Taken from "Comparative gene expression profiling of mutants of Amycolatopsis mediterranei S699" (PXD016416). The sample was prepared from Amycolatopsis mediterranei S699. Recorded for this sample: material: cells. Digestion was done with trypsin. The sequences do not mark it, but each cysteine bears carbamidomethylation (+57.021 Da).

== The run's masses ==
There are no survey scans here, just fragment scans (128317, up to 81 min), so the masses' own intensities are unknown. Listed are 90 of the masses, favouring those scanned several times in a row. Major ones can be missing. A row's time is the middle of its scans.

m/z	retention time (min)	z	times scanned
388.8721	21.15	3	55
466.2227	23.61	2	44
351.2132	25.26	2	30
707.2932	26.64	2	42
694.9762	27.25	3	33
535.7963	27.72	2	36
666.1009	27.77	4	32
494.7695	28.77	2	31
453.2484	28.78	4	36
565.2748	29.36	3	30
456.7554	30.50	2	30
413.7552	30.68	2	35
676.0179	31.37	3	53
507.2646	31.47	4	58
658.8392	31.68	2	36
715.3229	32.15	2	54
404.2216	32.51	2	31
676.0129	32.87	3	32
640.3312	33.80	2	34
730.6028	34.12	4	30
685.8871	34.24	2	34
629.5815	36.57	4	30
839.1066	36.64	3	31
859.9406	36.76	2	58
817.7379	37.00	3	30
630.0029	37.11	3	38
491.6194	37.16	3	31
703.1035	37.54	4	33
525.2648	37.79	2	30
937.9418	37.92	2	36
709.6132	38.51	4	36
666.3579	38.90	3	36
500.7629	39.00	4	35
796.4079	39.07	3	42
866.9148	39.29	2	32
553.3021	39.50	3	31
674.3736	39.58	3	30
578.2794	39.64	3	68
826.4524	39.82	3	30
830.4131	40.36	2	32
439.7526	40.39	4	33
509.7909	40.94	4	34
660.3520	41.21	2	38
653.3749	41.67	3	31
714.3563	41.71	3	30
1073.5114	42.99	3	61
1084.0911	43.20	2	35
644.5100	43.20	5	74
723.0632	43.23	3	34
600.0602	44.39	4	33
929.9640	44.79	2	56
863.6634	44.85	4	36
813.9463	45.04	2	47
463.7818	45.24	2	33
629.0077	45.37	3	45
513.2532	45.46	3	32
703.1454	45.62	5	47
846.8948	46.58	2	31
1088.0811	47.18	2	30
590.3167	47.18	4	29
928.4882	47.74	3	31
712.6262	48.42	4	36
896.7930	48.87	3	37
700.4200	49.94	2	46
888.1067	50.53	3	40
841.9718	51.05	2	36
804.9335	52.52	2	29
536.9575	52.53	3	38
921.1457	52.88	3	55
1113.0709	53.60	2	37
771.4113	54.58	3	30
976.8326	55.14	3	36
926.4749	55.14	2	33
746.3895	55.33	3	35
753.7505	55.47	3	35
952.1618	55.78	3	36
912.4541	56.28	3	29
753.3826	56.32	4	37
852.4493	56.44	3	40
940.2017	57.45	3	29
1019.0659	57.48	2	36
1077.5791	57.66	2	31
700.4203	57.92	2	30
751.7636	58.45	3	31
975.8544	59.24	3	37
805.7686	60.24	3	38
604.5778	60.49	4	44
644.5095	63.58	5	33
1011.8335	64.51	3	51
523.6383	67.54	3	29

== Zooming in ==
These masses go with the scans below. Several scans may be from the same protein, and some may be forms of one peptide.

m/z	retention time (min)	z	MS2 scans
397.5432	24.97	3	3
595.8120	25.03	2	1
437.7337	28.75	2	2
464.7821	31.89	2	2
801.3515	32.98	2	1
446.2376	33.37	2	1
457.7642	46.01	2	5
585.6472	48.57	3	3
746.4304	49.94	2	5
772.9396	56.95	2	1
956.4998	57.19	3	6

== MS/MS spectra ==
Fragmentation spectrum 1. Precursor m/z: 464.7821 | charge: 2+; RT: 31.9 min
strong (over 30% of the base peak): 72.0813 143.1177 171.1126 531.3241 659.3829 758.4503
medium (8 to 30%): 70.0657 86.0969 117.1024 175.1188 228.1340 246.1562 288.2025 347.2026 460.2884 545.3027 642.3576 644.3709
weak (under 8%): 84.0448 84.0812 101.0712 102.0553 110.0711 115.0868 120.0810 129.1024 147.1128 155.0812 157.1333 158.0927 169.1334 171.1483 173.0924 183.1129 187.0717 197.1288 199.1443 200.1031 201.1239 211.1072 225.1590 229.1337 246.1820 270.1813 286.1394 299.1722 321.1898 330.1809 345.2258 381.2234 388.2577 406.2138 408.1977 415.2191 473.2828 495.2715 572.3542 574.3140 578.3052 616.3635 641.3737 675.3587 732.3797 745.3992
Peptide call: AVVQALTAR
How sure: very strong, 99%
Competing matches: none
Source protein: TetR family transcriptional regulator (RAM_00425, A0A9R0U4X3)
Fragment annotation: 72.0813 -> Imm-V, 84.0448 -> Imm-Q-NH3, 86.0969 -> Imm-L/I, 101.0712 -> Imm-Q, 143.1177 -> a_2, 155.0812 -> int(TA-H2O), 158.0927 -> y_1-NH3, 171.1126 -> b_2, 171.1483 -> int(VV-CO), 173.0924 -> int(TA), 175.1188 -> y_1, 199.1443 -> int(VV), 200.1031 -> int(QA), 228.1340 -> int(VQ), 246.1562 -> y_2, 270.1813 -> b_3, 299.1722 -> int(VQA), 321.1898 -> y_6-H2O 2+, 330.1809 -> y_3-NH3, 347.2026 -> y_3, 460.2884 -> y_4, 531.3241 -> y_5, 641.3737 -> y_6-H2O, 642.3576 -> y_6-NH3, 659.3829 -> y_6, 758.4503 -> y_7
Likely co-fragmented peptide: AHGAALGAEEVAAVK/3 at m/z 465.25, with 147.1128 -> y_1, 246.1820 -> y_2, 388.2577 -> y_4, 408.1977 -> b_5, 578.3052 -> b_7, 616.3635 -> y_6

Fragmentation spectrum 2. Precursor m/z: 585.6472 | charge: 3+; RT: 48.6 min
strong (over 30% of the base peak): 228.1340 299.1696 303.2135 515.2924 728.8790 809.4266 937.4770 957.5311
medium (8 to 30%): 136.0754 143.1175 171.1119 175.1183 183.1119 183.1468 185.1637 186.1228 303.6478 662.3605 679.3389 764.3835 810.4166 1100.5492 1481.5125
Peptide call: AGVAVGSLYQFFPDKR
How sure: very strong, 99%
Competing matches: none
Source protein: TetR family transcriptional regulator (RAM_00425, A0A9R0U4X3)
Fragment annotation: 136.0754 -> Imm-Y, 143.1175 -> int(VA-CO), 171.1119 -> int(VA), 175.1183 -> y_1, 228.1340 -> b_3, 299.1696 -> b_4, 303.2135 -> y_2, 515.2924 -> y_4, 662.3605 -> y_5, 679.3389 -> y_11 2+, 728.8790 -> y_12 2+, 809.4266 -> y_6, 937.4770 -> y_7, 1100.5492 -> y_8

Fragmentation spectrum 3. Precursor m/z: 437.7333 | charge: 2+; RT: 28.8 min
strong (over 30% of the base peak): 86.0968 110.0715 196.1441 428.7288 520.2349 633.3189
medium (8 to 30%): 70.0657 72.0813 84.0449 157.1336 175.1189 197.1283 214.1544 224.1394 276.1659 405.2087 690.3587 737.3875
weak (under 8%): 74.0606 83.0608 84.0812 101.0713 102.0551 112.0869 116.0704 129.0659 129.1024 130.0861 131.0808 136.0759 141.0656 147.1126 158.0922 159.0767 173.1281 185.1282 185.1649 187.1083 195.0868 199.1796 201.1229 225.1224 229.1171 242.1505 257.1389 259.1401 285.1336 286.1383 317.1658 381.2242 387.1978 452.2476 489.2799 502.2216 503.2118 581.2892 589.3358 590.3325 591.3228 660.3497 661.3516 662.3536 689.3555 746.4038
Peptide call: QLLDETR
How sure: very strong, 99%
Competing matches: none
Source protein: TetR family transcriptional regulator (RAM_00425, A0A9R0U4X3)
Fragment annotation: 74.0606 -> Imm-T, 84.0449 -> Imm-E-H2O, 86.0968 -> Imm-L/I, 101.0713 -> a_1, 102.0551 -> Imm-E, 112.0869 -> Imm-R-NH3, 158.0922 -> y_1-NH3, 175.1189 -> y_1, 201.1229 -> int(LD-CO), 214.1544 -> a_2, 224.1394 -> b_2-H2O, 225.1224 -> b_2-NH3, 229.1171 -> int(LD), 242.1505 -> b_2, 259.1401 -> y_2-NH3, 276.1659 -> y_2, 317.1658 -> y_5 2+, 387.1978 -> y_3-H2O, 405.2087 -> y_3, 428.7288 -> prec-H2O 2+, 452.2476 -> b_4-H2O, 502.2216 -> y_4-H2O, 503.2118 -> y_4-NH3, 520.2349 -> y_4, 581.2892 -> b_5-H2O, 633.3189 -> y_5, 746.4038 -> y_6

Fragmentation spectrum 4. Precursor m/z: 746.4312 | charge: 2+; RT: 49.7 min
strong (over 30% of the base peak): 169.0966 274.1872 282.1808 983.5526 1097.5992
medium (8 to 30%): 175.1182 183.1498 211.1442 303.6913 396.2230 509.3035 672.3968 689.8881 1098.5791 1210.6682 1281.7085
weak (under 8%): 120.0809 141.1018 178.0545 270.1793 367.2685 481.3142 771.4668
Peptide call: IPALNPDVAVLDVR
How sure: very strong, 99%
Competing matches: none
Source protein: Two-component system response regulator (RAM_27900, A0A9R0P0J4)
Fragment annotation: 141.1018 -> int(PA-CO), 169.0966 -> int(PA), 175.1182 -> y_1, 183.1498 -> a_2, 211.1442 -> b_2, 270.1793 -> int(VAV), 274.1872 -> y_2, 282.1808 -> b_3, 396.2230 -> int(PALN), 481.3142 -> a_5, 509.3035 -> b_5, 672.3968 -> y_6, 689.8881 -> y_13 2+, 771.4668 -> y_7, 983.5526 -> y_9, 1097.5992 -> y_10, 1210.6682 -> y_11, 1281.7085 -> y_12

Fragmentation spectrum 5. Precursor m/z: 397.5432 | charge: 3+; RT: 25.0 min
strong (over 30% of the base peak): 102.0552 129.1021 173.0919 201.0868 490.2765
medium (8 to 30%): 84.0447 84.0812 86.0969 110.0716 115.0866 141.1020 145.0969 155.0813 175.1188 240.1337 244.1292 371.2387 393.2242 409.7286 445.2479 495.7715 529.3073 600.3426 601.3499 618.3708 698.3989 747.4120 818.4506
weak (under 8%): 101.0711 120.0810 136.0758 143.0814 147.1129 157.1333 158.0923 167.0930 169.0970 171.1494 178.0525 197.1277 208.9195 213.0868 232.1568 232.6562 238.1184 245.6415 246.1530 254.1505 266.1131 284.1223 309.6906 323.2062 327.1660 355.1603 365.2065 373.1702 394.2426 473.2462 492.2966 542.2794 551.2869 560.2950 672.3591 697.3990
Peptide call: AETAAEKPAFR
How sure: very strong, 99%
Competing matches: none
Source protein: Abasic site processing protein (RAM_40995, A0A9R0P5G5)
Fragment annotation: 84.0447 -> Imm-E-H2O, 84.0812 -> Imm-K-NH3, 102.0552 -> Imm-E, 115.0866 -> int(AA-CO), 120.0810 -> Imm-F, 141.1020 -> int(PA-CO), 143.0814 -> int(AA), 158.0923 -> y_1-NH3, 169.0970 -> int(PA), 173.0919 -> a_2, 175.1188 -> y_1, 201.0868 -> b_2, 244.1292 -> int(TAA), 245.6415 -> y_4 2+, 284.1223 -> b_3-H2O, 309.6906 -> y_5 2+, 355.1603 -> b_4-H2O, 365.2065 -> y_6-H2O 2+, 373.1702 -> b_4, 393.2242 -> y_3, 409.7286 -> y_7 2+, 445.2479 -> y_8 2+, 473.2462 -> y_4-NH3, 490.2765 -> y_4, 495.7715 -> y_9 2+, 551.2869 -> y_10-H2O 2+, 560.2950 -> y_10 2+, 601.3499 -> y_5-NH3, 618.3708 -> y_5, 747.4120 -> y_6, 818.4506 -> y_7

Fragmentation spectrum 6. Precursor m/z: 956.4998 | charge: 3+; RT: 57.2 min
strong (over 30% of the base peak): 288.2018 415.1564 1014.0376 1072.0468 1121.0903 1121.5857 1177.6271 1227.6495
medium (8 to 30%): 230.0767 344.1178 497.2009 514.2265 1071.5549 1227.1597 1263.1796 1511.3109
Peptide call: DNNAVIVDSLTDLVATQVDRPVEDLR
How sure: strong, 90%
Competing matches: none
Source protein: TetR family transcriptional regulator (RAM_00425, A0A9R0U4X3)
Fragment annotation: 230.0767 -> b_2, 288.2018 -> y_2, 344.1178 -> b_3, 415.1564 -> b_4, 497.2009 -> b_5-NH3, 514.2265 -> b_5, 1014.0376 -> y_18 2+, 1071.5549 -> y_19 2+, 1121.0903 -> y_20 2+, 1121.5857 -> y_20 2+ 13C, 1177.6271 -> y_21 2+, 1227.1597 -> y_22 2+

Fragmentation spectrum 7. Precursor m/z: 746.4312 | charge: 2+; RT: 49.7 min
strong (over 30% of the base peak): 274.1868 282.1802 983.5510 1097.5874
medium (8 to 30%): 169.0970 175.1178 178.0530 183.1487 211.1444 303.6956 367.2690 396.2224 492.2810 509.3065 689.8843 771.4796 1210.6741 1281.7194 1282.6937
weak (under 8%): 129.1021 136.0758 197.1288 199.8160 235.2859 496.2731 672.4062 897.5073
Same precursor as scan 4 and at about the same time. Recurring here: scan 4's y_2, y_6, y_7, y_9, y_10, y_11, y_12 and y_13 2+.
Peptide call: IPALNPDVAVLDVR
How sure: very strong, 99%
Competing matches: none
Source protein: Two-component system response regulator (RAM_27900, A0A9R0P0J4)
Fragment annotation: 169.0970 -> int(PA), 175.1178 -> y_1, 183.1487 -> a_2, 211.1444 -> b_2, 274.1868 -> y_2, 282.1802 -> b_3, 396.2224 -> int(PALN), 492.2810 -> y_9 2+, 509.3065 -> b_5, 672.4062 -> y_6, 689.8843 -> y_13 2+, 771.4796 -> y_7, 983.5510 -> y_9, 1097.5874 -> y_10, 1210.6741 -> y_11, 1281.7194 -> y_12

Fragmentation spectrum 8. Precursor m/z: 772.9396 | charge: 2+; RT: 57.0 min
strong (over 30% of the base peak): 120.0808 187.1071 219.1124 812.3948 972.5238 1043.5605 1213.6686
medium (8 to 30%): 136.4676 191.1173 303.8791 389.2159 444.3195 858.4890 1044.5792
Peptide call: FAIGIANEVADALLK
How sure: very strong, 99%
Competing matches: none
Source protein: TetR family transcriptional regulator (RAM_00425, A0A9R0U4X3)
Fragment annotation: 120.0808 -> Imm-F, 191.1173 -> a_2, 219.1124 -> b_2, 389.2159 -> b_4, 444.3195 -> y_4, 858.4890 -> y_8, 972.5238 -> y_9, 1043.5605 -> y_10, 1213.6686 -> y_12

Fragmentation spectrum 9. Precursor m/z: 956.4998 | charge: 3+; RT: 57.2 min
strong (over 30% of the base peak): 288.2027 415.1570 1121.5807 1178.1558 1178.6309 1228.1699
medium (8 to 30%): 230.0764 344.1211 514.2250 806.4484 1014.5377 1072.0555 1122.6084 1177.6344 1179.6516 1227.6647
The same precursor as scan 6 and at about the same time. The peaks in common include that scan's b_2, b_3, b_4, b_5, y_2 and y_21 2+.
Peptide call: DNNAVIVDSLTDLVATQVDRPVEDLR
How sure: weak, 60%
Competing matches: none
Source protein: TetR family transcriptional regulator (RAM_00425, A0A9R0U4X3), if the peptide is right
Fragment annotation: 230.0764 -> b_2, 288.2027 -> y_2, 344.1211 -> b_3, 415.1570 -> b_4, 514.2250 -> b_5, 1177.6344 -> y_21 2+

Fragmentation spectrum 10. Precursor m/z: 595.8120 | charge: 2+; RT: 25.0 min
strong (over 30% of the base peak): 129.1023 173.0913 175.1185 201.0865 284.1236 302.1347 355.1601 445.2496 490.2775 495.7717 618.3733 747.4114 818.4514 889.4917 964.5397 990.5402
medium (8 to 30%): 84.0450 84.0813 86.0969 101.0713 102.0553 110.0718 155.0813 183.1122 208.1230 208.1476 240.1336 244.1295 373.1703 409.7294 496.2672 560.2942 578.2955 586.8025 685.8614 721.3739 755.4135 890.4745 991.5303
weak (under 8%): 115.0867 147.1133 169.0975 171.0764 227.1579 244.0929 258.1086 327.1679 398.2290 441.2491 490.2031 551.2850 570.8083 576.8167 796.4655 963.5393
Same neutral mass as scan 5, in a different charge state and at about the same time. The peaks in common include scan 5's y_4, y_5, y_6, y_7, y_7 2+, y_8 2+, y_9 2+ and y_10 2+.
Peptide call: AETAAEKPAFR
How sure: very strong, 99%
Competing matches: none
Source protein: Abasic site processing protein (RAM_40995, A0A9R0P5G5)
Fragment annotation: 84.0450 -> Imm-E-H2O, 84.0813 -> Imm-K-NH3, 102.0553 -> Imm-E, 169.0975 -> int(PA), 173.0913 -> a_2, 175.1185 -> y_1, 201.0865 -> b_2, 244.1295 -> int(TAA), 284.1236 -> b_3-H2O, 302.1347 -> b_3, 355.1601 -> b_4-H2O, 373.1703 -> b_4, 409.7294 -> y_7 2+, 445.2496 -> y_8 2+, 490.2775 -> y_4, 495.7717 -> y_9 2+, 551.2850 -> y_10-H2O 2+, 560.2942 -> y_10 2+, 586.8025 -> prec-H2O 2+, 618.3733 -> y_5, 747.4114 -> y_6, 818.4514 -> y_7, 889.4917 -> y_8, 990.5402 -> y_9

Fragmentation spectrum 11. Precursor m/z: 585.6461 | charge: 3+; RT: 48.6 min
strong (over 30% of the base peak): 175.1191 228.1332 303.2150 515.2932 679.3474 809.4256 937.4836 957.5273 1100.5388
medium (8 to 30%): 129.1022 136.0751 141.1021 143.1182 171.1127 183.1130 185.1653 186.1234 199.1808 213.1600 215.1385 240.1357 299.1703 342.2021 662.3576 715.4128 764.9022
The same precursor as scan 2 and at about the same time. Recurring here: that scan's y_1, y_2, y_4, y_5, y_6, y_7, y_8 and y_11 2+.
Peptide call: AGVAVGSLYQFFPDKR
How sure: very strong, 99%
Competing matches: none
Source protein: TetR family transcriptional regulator (RAM_00425, A0A9R0U4X3)
Fragment annotation: 136.0751 -> Imm-Y, 143.1182 -> int(VA-CO), 171.1127 -> int(VA), 175.1191 -> y_1, 228.1332 -> b_3, 299.1703 -> b_4, 303.2150 -> y_2, 515.2932 -> y_4, 662.3576 -> y_5, 679.3474 -> y_11 2+, 809.4256 -> y_6, 937.4836 -> y_7, 1100.5388 -> y_8

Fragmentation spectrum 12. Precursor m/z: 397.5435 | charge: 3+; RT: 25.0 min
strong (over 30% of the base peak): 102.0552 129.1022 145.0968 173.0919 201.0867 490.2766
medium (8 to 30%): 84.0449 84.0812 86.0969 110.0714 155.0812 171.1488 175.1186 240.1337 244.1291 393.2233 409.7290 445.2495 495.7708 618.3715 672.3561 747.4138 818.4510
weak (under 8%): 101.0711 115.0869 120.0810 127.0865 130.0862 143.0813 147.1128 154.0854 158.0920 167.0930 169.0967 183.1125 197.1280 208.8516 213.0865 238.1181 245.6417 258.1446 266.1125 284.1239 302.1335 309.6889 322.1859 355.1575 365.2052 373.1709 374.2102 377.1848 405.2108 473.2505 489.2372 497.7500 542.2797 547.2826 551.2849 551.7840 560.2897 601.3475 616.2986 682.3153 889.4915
Same neutral mass as scan 10, in a different charge state and at about the same time. Shared peaks include scan 10's y_5, y_6, y_7, y_7 2+, y_8, y_8 2+, y_9 2+ and y_10 2+.
Peptide call: AETAAEKPAFR
How sure: very strong, 99%
Competing matches: none
Source protein: Abasic site processing protein (RAM_40995, A0A9R0P5G5)
Fragment annotation: 84.0449 -> Imm-E-H2O, 84.0812 -> Imm-K-NH3, 102.0552 -> Imm-E, 115.0869 -> int(AA-CO), 120.0810 -> Imm-F, 143.0813 -> int(AA), 158.0920 -> y_1-NH3, 169.0967 -> int(PA), 173.0919 -> a_2, 175.1186 -> y_1, 201.0867 -> b_2, 240.1337 -> int(EK-H2O), 244.1291 -> int(TAA), 245.6417 -> y_4 2+, 258.1446 -> int(EK), 284.1239 -> b_3-H2O, 302.1335 -> b_3, 309.6889 -> y_5 2+, 322.1859 -> y_2, 355.1575 -> b_4-H2O, 365.2052 -> y_6-H2O 2+, 373.1709 -> b_4, 374.2102 -> y_6 2+, 393.2233 -> y_3, 409.7290 -> y_7 2+, 445.2495 -> y_8 2+, 473.2505 -> y_4-NH3, 490.2766 -> y_4, 495.7708 -> y_9 2+, 551.2849 -> y_10-H2O 2+, 551.7840 -> y_10-NH3 2+, 560.2897 -> y_10 2+, 601.3475 -> y_5-NH3, 618.3715 -> y_5, 747.4138 -> y_6, 818.4510 -> y_7, 889.4915 -> y_8

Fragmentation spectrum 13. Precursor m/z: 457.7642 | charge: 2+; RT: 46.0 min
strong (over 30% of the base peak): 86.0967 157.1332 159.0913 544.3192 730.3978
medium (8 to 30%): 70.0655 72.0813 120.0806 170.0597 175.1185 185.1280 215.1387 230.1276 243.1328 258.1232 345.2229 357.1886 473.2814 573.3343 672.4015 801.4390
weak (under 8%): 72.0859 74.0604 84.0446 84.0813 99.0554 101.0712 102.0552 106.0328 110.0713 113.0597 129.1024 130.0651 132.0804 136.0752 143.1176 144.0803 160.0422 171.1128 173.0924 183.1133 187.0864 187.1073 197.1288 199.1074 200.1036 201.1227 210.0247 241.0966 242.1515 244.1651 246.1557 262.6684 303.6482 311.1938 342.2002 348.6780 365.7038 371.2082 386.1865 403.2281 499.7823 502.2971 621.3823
Peptide call: LAWAQVAR
How sure: very strong, 99%
Competing matches: none
Source protein: Uncharacterized protein (RAM_04975, A0A9R0NRY7)
Fragment annotation: 72.0813 -> Imm-V, 84.0446 -> Imm-Q-NH3, 86.0967 -> Imm-L/I, 101.0712 -> Imm-Q, 143.1176 -> int(VA-CO), 157.1332 -> a_2, 159.0913 -> Imm-W, 171.1128 -> int(VA), 175.1185 -> y_1, 185.1280 -> b_2, 200.1036 -> int(AQ), 230.1276 -> int(AW-CO), 246.1557 -> y_2, 258.1232 -> int(AW), 345.2229 -> y_3, 357.1886 -> y_6-NH3 2+, 365.7038 -> y_6 2+, 371.2082 -> b_3, 473.2814 -> y_4, 544.3192 -> y_5, 730.3978 -> y_6, 801.4390 -> y_7

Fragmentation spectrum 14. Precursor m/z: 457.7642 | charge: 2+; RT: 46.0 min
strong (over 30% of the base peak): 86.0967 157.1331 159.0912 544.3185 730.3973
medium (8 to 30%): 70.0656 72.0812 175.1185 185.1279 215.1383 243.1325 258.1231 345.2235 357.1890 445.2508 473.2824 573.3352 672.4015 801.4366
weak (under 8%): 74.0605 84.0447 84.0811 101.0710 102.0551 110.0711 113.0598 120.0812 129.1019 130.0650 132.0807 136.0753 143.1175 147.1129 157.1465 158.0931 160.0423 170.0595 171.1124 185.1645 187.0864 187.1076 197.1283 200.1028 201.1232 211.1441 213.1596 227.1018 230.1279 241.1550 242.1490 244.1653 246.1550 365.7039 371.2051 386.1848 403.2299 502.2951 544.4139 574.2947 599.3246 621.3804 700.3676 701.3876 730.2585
Same precursor as scan 13 and at about the same time. The peaks in common include scan 13's y_1, y_2, y_3, y_4, y_5, y_6, y_6 2+ and y_7.
Peptide call: LAWAQVAR
How sure: very strong, 99%
Competing matches: none
Source protein: Uncharacterized protein (RAM_04975, A0A9R0NRY7)
Fragment annotation: 72.0812 -> Imm-V, 84.0447 -> Imm-Q-NH3, 86.0967 -> Imm-L/I, 101.0710 -> Imm-Q, 143.1175 -> int(VA-CO), 157.1331 -> a_2, 158.0931 -> y_1-NH3, 159.0912 -> Imm-W, 171.1124 -> int(VA), 175.1185 -> y_1, 185.1279 -> b_2, 200.1028 -> int(AQ), 230.1279 -> int(AW-CO), 246.1550 -> y_2, 258.1231 -> int(AW), 345.2235 -> y_3, 357.1890 -> y_6-NH3 2+, 365.7039 -> y_6 2+, 371.2051 -> b_3, 473.2824 -> y_4, 544.3185 -> y_5, 730.3973 -> y_6, 801.4366 -> y_7

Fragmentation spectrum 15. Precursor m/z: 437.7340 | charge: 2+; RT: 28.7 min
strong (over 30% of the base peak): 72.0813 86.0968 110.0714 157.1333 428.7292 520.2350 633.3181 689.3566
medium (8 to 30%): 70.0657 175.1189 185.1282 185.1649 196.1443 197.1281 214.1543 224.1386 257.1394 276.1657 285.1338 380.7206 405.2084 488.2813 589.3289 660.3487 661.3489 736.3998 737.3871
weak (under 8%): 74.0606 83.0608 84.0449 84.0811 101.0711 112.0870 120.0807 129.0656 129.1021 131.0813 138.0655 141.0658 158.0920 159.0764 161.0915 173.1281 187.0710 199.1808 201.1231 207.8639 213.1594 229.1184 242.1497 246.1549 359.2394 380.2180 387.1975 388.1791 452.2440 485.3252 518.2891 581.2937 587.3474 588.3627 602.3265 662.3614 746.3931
Same precursor as scan 3 and at about the same time. The peaks in common include that scan's b_2, y_1, y_2, y_3, y_4 and y_5.
Peptide call: QLLDETR
How sure: very strong, 99%
Competing matches: none
Source protein: TetR family transcriptional regulator (RAM_00425, A0A9R0U4X3)
Fragment annotation: 74.0606 -> Imm-T, 84.0449 -> Imm-E-H2O, 86.0968 -> Imm-L/I, 101.0711 -> a_1, 112.0870 -> Imm-R-NH3, 158.0920 -> y_1-NH3, 175.1189 -> y_1, 214.1543 -> a_2, 224.1386 -> b_2-H2O, 242.1497 -> b_2, 276.1657 -> y_2, 387.1975 -> y_3-H2O, 388.1791 -> y_3-NH3, 405.2084 -> y_3, 428.7292 -> prec-H2O 2+, 520.2350 -> y_4, 581.2937 -> b_5-H2O, 633.3181 -> y_5

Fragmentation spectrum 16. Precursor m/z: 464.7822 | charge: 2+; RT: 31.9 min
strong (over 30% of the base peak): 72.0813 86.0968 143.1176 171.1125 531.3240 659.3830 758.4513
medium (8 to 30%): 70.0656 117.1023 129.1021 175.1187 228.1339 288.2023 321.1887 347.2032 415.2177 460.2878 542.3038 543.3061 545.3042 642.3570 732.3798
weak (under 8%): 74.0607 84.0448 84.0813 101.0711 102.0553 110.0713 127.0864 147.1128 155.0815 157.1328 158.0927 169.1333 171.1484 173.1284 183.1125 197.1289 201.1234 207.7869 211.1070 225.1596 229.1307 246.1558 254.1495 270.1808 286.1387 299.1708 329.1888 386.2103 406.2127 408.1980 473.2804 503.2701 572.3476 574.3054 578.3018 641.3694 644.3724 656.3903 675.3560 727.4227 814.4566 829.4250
The same precursor as scan 1 and at about the same time. The peaks in common include scan 1's b_3, y_1, y_2, y_3, y_4, y_5, y_6 and y_7.
Peptide call: AVVQALTAR
How sure: very strong, 99%
Competing matches: none
Source protein: TetR family transcriptional regulator (RAM_00425, A0A9R0U4X3)
Fragment annotation: 72.0813 -> Imm-V, 74.0607 -> Imm-T, 84.0448 -> Imm-Q-NH3, 86.0968 -> Imm-L/I, 101.0711 -> Imm-Q, 143.1176 -> a_2, 158.0927 -> y_1-NH3, 171.1125 -> b_2, 175.1187 -> y_1, 228.1339 -> int(VQ), 229.1307 -> y_2-NH3, 246.1558 -> y_2, 270.1808 -> b_3, 299.1708 -> int(VQA), 321.1887 -> y_6-H2O 2+, 329.1888 -> y_3-H2O, 347.2032 -> y_3, 460.2878 -> y_4, 531.3240 -> y_5, 641.3694 -> y_6-H2O, 642.3570 -> y_6-NH3, 659.3830 -> y_6, 758.4513 -> y_7

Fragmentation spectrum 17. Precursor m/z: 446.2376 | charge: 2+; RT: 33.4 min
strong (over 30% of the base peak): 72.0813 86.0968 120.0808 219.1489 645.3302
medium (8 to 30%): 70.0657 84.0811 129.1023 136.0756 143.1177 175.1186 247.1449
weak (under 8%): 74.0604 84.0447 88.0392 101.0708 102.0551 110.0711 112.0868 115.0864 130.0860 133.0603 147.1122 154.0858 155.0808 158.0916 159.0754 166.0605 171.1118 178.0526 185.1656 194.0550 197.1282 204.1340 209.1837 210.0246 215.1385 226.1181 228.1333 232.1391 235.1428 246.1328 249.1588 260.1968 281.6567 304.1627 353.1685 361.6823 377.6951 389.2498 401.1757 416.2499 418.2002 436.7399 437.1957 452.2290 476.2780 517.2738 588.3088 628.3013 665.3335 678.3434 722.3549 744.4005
Peptide call: FVGAVNER
How sure: very strong, 99%
Competing matches: none
Source protein: TetR family transcriptional regulator (RAM_00425, A0A9R0U4X3)
Fragment annotation: 72.0813 -> Imm-V, 84.0447 -> Imm-E-H2O, 102.0551 -> Imm-E, 112.0868 -> Imm-R-NH3, 120.0808 -> Imm-F, 143.1177 -> int(AV-CO), 158.0916 -> y_1-NH3, 171.1118 -> int(AV), 175.1186 -> y_1, 219.1489 -> a_2, 228.1333 -> int(VGA), 247.1449 -> b_2, 304.1627 -> b_3, 401.1757 -> y_3-NH3, 418.2002 -> y_3, 517.2738 -> y_4, 588.3088 -> b_6, 628.3013 -> y_6-NH3, 645.3302 -> y_6, 744.4005 -> y_7

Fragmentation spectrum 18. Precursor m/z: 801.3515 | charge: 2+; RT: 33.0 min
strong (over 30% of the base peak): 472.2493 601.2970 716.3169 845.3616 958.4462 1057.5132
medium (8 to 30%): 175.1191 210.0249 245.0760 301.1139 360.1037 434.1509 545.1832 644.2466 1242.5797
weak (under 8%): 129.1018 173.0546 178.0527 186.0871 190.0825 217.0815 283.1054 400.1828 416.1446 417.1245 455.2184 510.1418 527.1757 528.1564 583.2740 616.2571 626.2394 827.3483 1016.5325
Peptide call: DEDGQVLEDEPAER
How sure: very strong, 99%
Competing matches: none
Source protein: Abasic site processing protein (RAM_40995, A0A9R0P5G5)
Fragment annotation: 173.0546 -> int(DG), 175.1191 -> y_1, 186.0871 -> int(GQ), 217.0815 -> a_2, 245.0760 -> b_2, 301.1139 -> int(DGQ), 360.1037 -> b_3, 400.1828 -> int(DGQV), 417.1245 -> b_4, 455.2184 -> y_4-NH3, 472.2493 -> y_4, 527.1757 -> b_5-H2O, 528.1564 -> b_5-NH3, 545.1832 -> b_5, 583.2740 -> y_5-H2O, 601.2970 -> y_5, 616.2571 -> a_6, 626.2394 -> b_6-H2O, 644.2466 -> b_6, 716.3169 -> y_6, 827.3483 -> y_7-H2O, 845.3616 -> y_7, 958.4462 -> y_8, 1057.5132 -> y_9, 1242.5797 -> y_11

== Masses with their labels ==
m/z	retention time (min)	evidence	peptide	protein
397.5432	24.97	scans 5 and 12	AETAAEKPAFR	Abasic site processing protein (A0A9R0P5G5)
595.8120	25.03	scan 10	AETAAEKPAFR	Abasic site processing protein (A0A9R0P5G5)
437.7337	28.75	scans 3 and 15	QLLDETR	TetR family transcriptional regulator (A0A9R0U4X3)
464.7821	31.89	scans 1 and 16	AVVQALTAR	TetR family transcriptional regulator (A0A9R0U4X3)
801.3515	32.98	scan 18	DEDGQVLEDEPAER	Abasic site processing protein (A0A9R0P5G5)
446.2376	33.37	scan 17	FVGAVNER	TetR family transcriptional regulator (A0A9R0U4X3)
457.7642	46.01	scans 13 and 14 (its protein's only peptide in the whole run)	LAWAQVAR	Uncharacterized protein (A0A9R0NRY7) (rests on one peptide)
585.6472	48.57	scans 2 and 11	AGVAVGSLYQFFPDKR	TetR family transcriptional regulator (A0A9R0U4X3)
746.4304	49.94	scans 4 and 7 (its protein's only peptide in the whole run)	IPALNPDVAVLDVR	Two-component system response regulator (A0A9R0P0J4) (rests on one peptide)
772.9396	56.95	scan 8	FAIGIANEVADALLK	TetR family transcriptional regulator (A0A9R0U4X3)
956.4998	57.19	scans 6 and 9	DNNAVIVDSLTDLVATQVDRPVEDLR	TetR family transcriptional regulator (A0A9R0U4X3)

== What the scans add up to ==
- Scans 1, 2, 3, 6, 8, 11, 15, 16 and 17: 6 peptides of TetR family transcriptional regulator (RAM_00425, A0A9R0U4X3). These scans cover residues 57-81, 86-93 and 135-182 of its 215 residues. Scan 9 may belong here too.
- Scans 5, 10, 12 and 18: 2 peptides of Abasic site processing protein (RAM_40995, A0A9R0P5G5). These scans cover residues 50-63 and 91-101 of its 252 residues.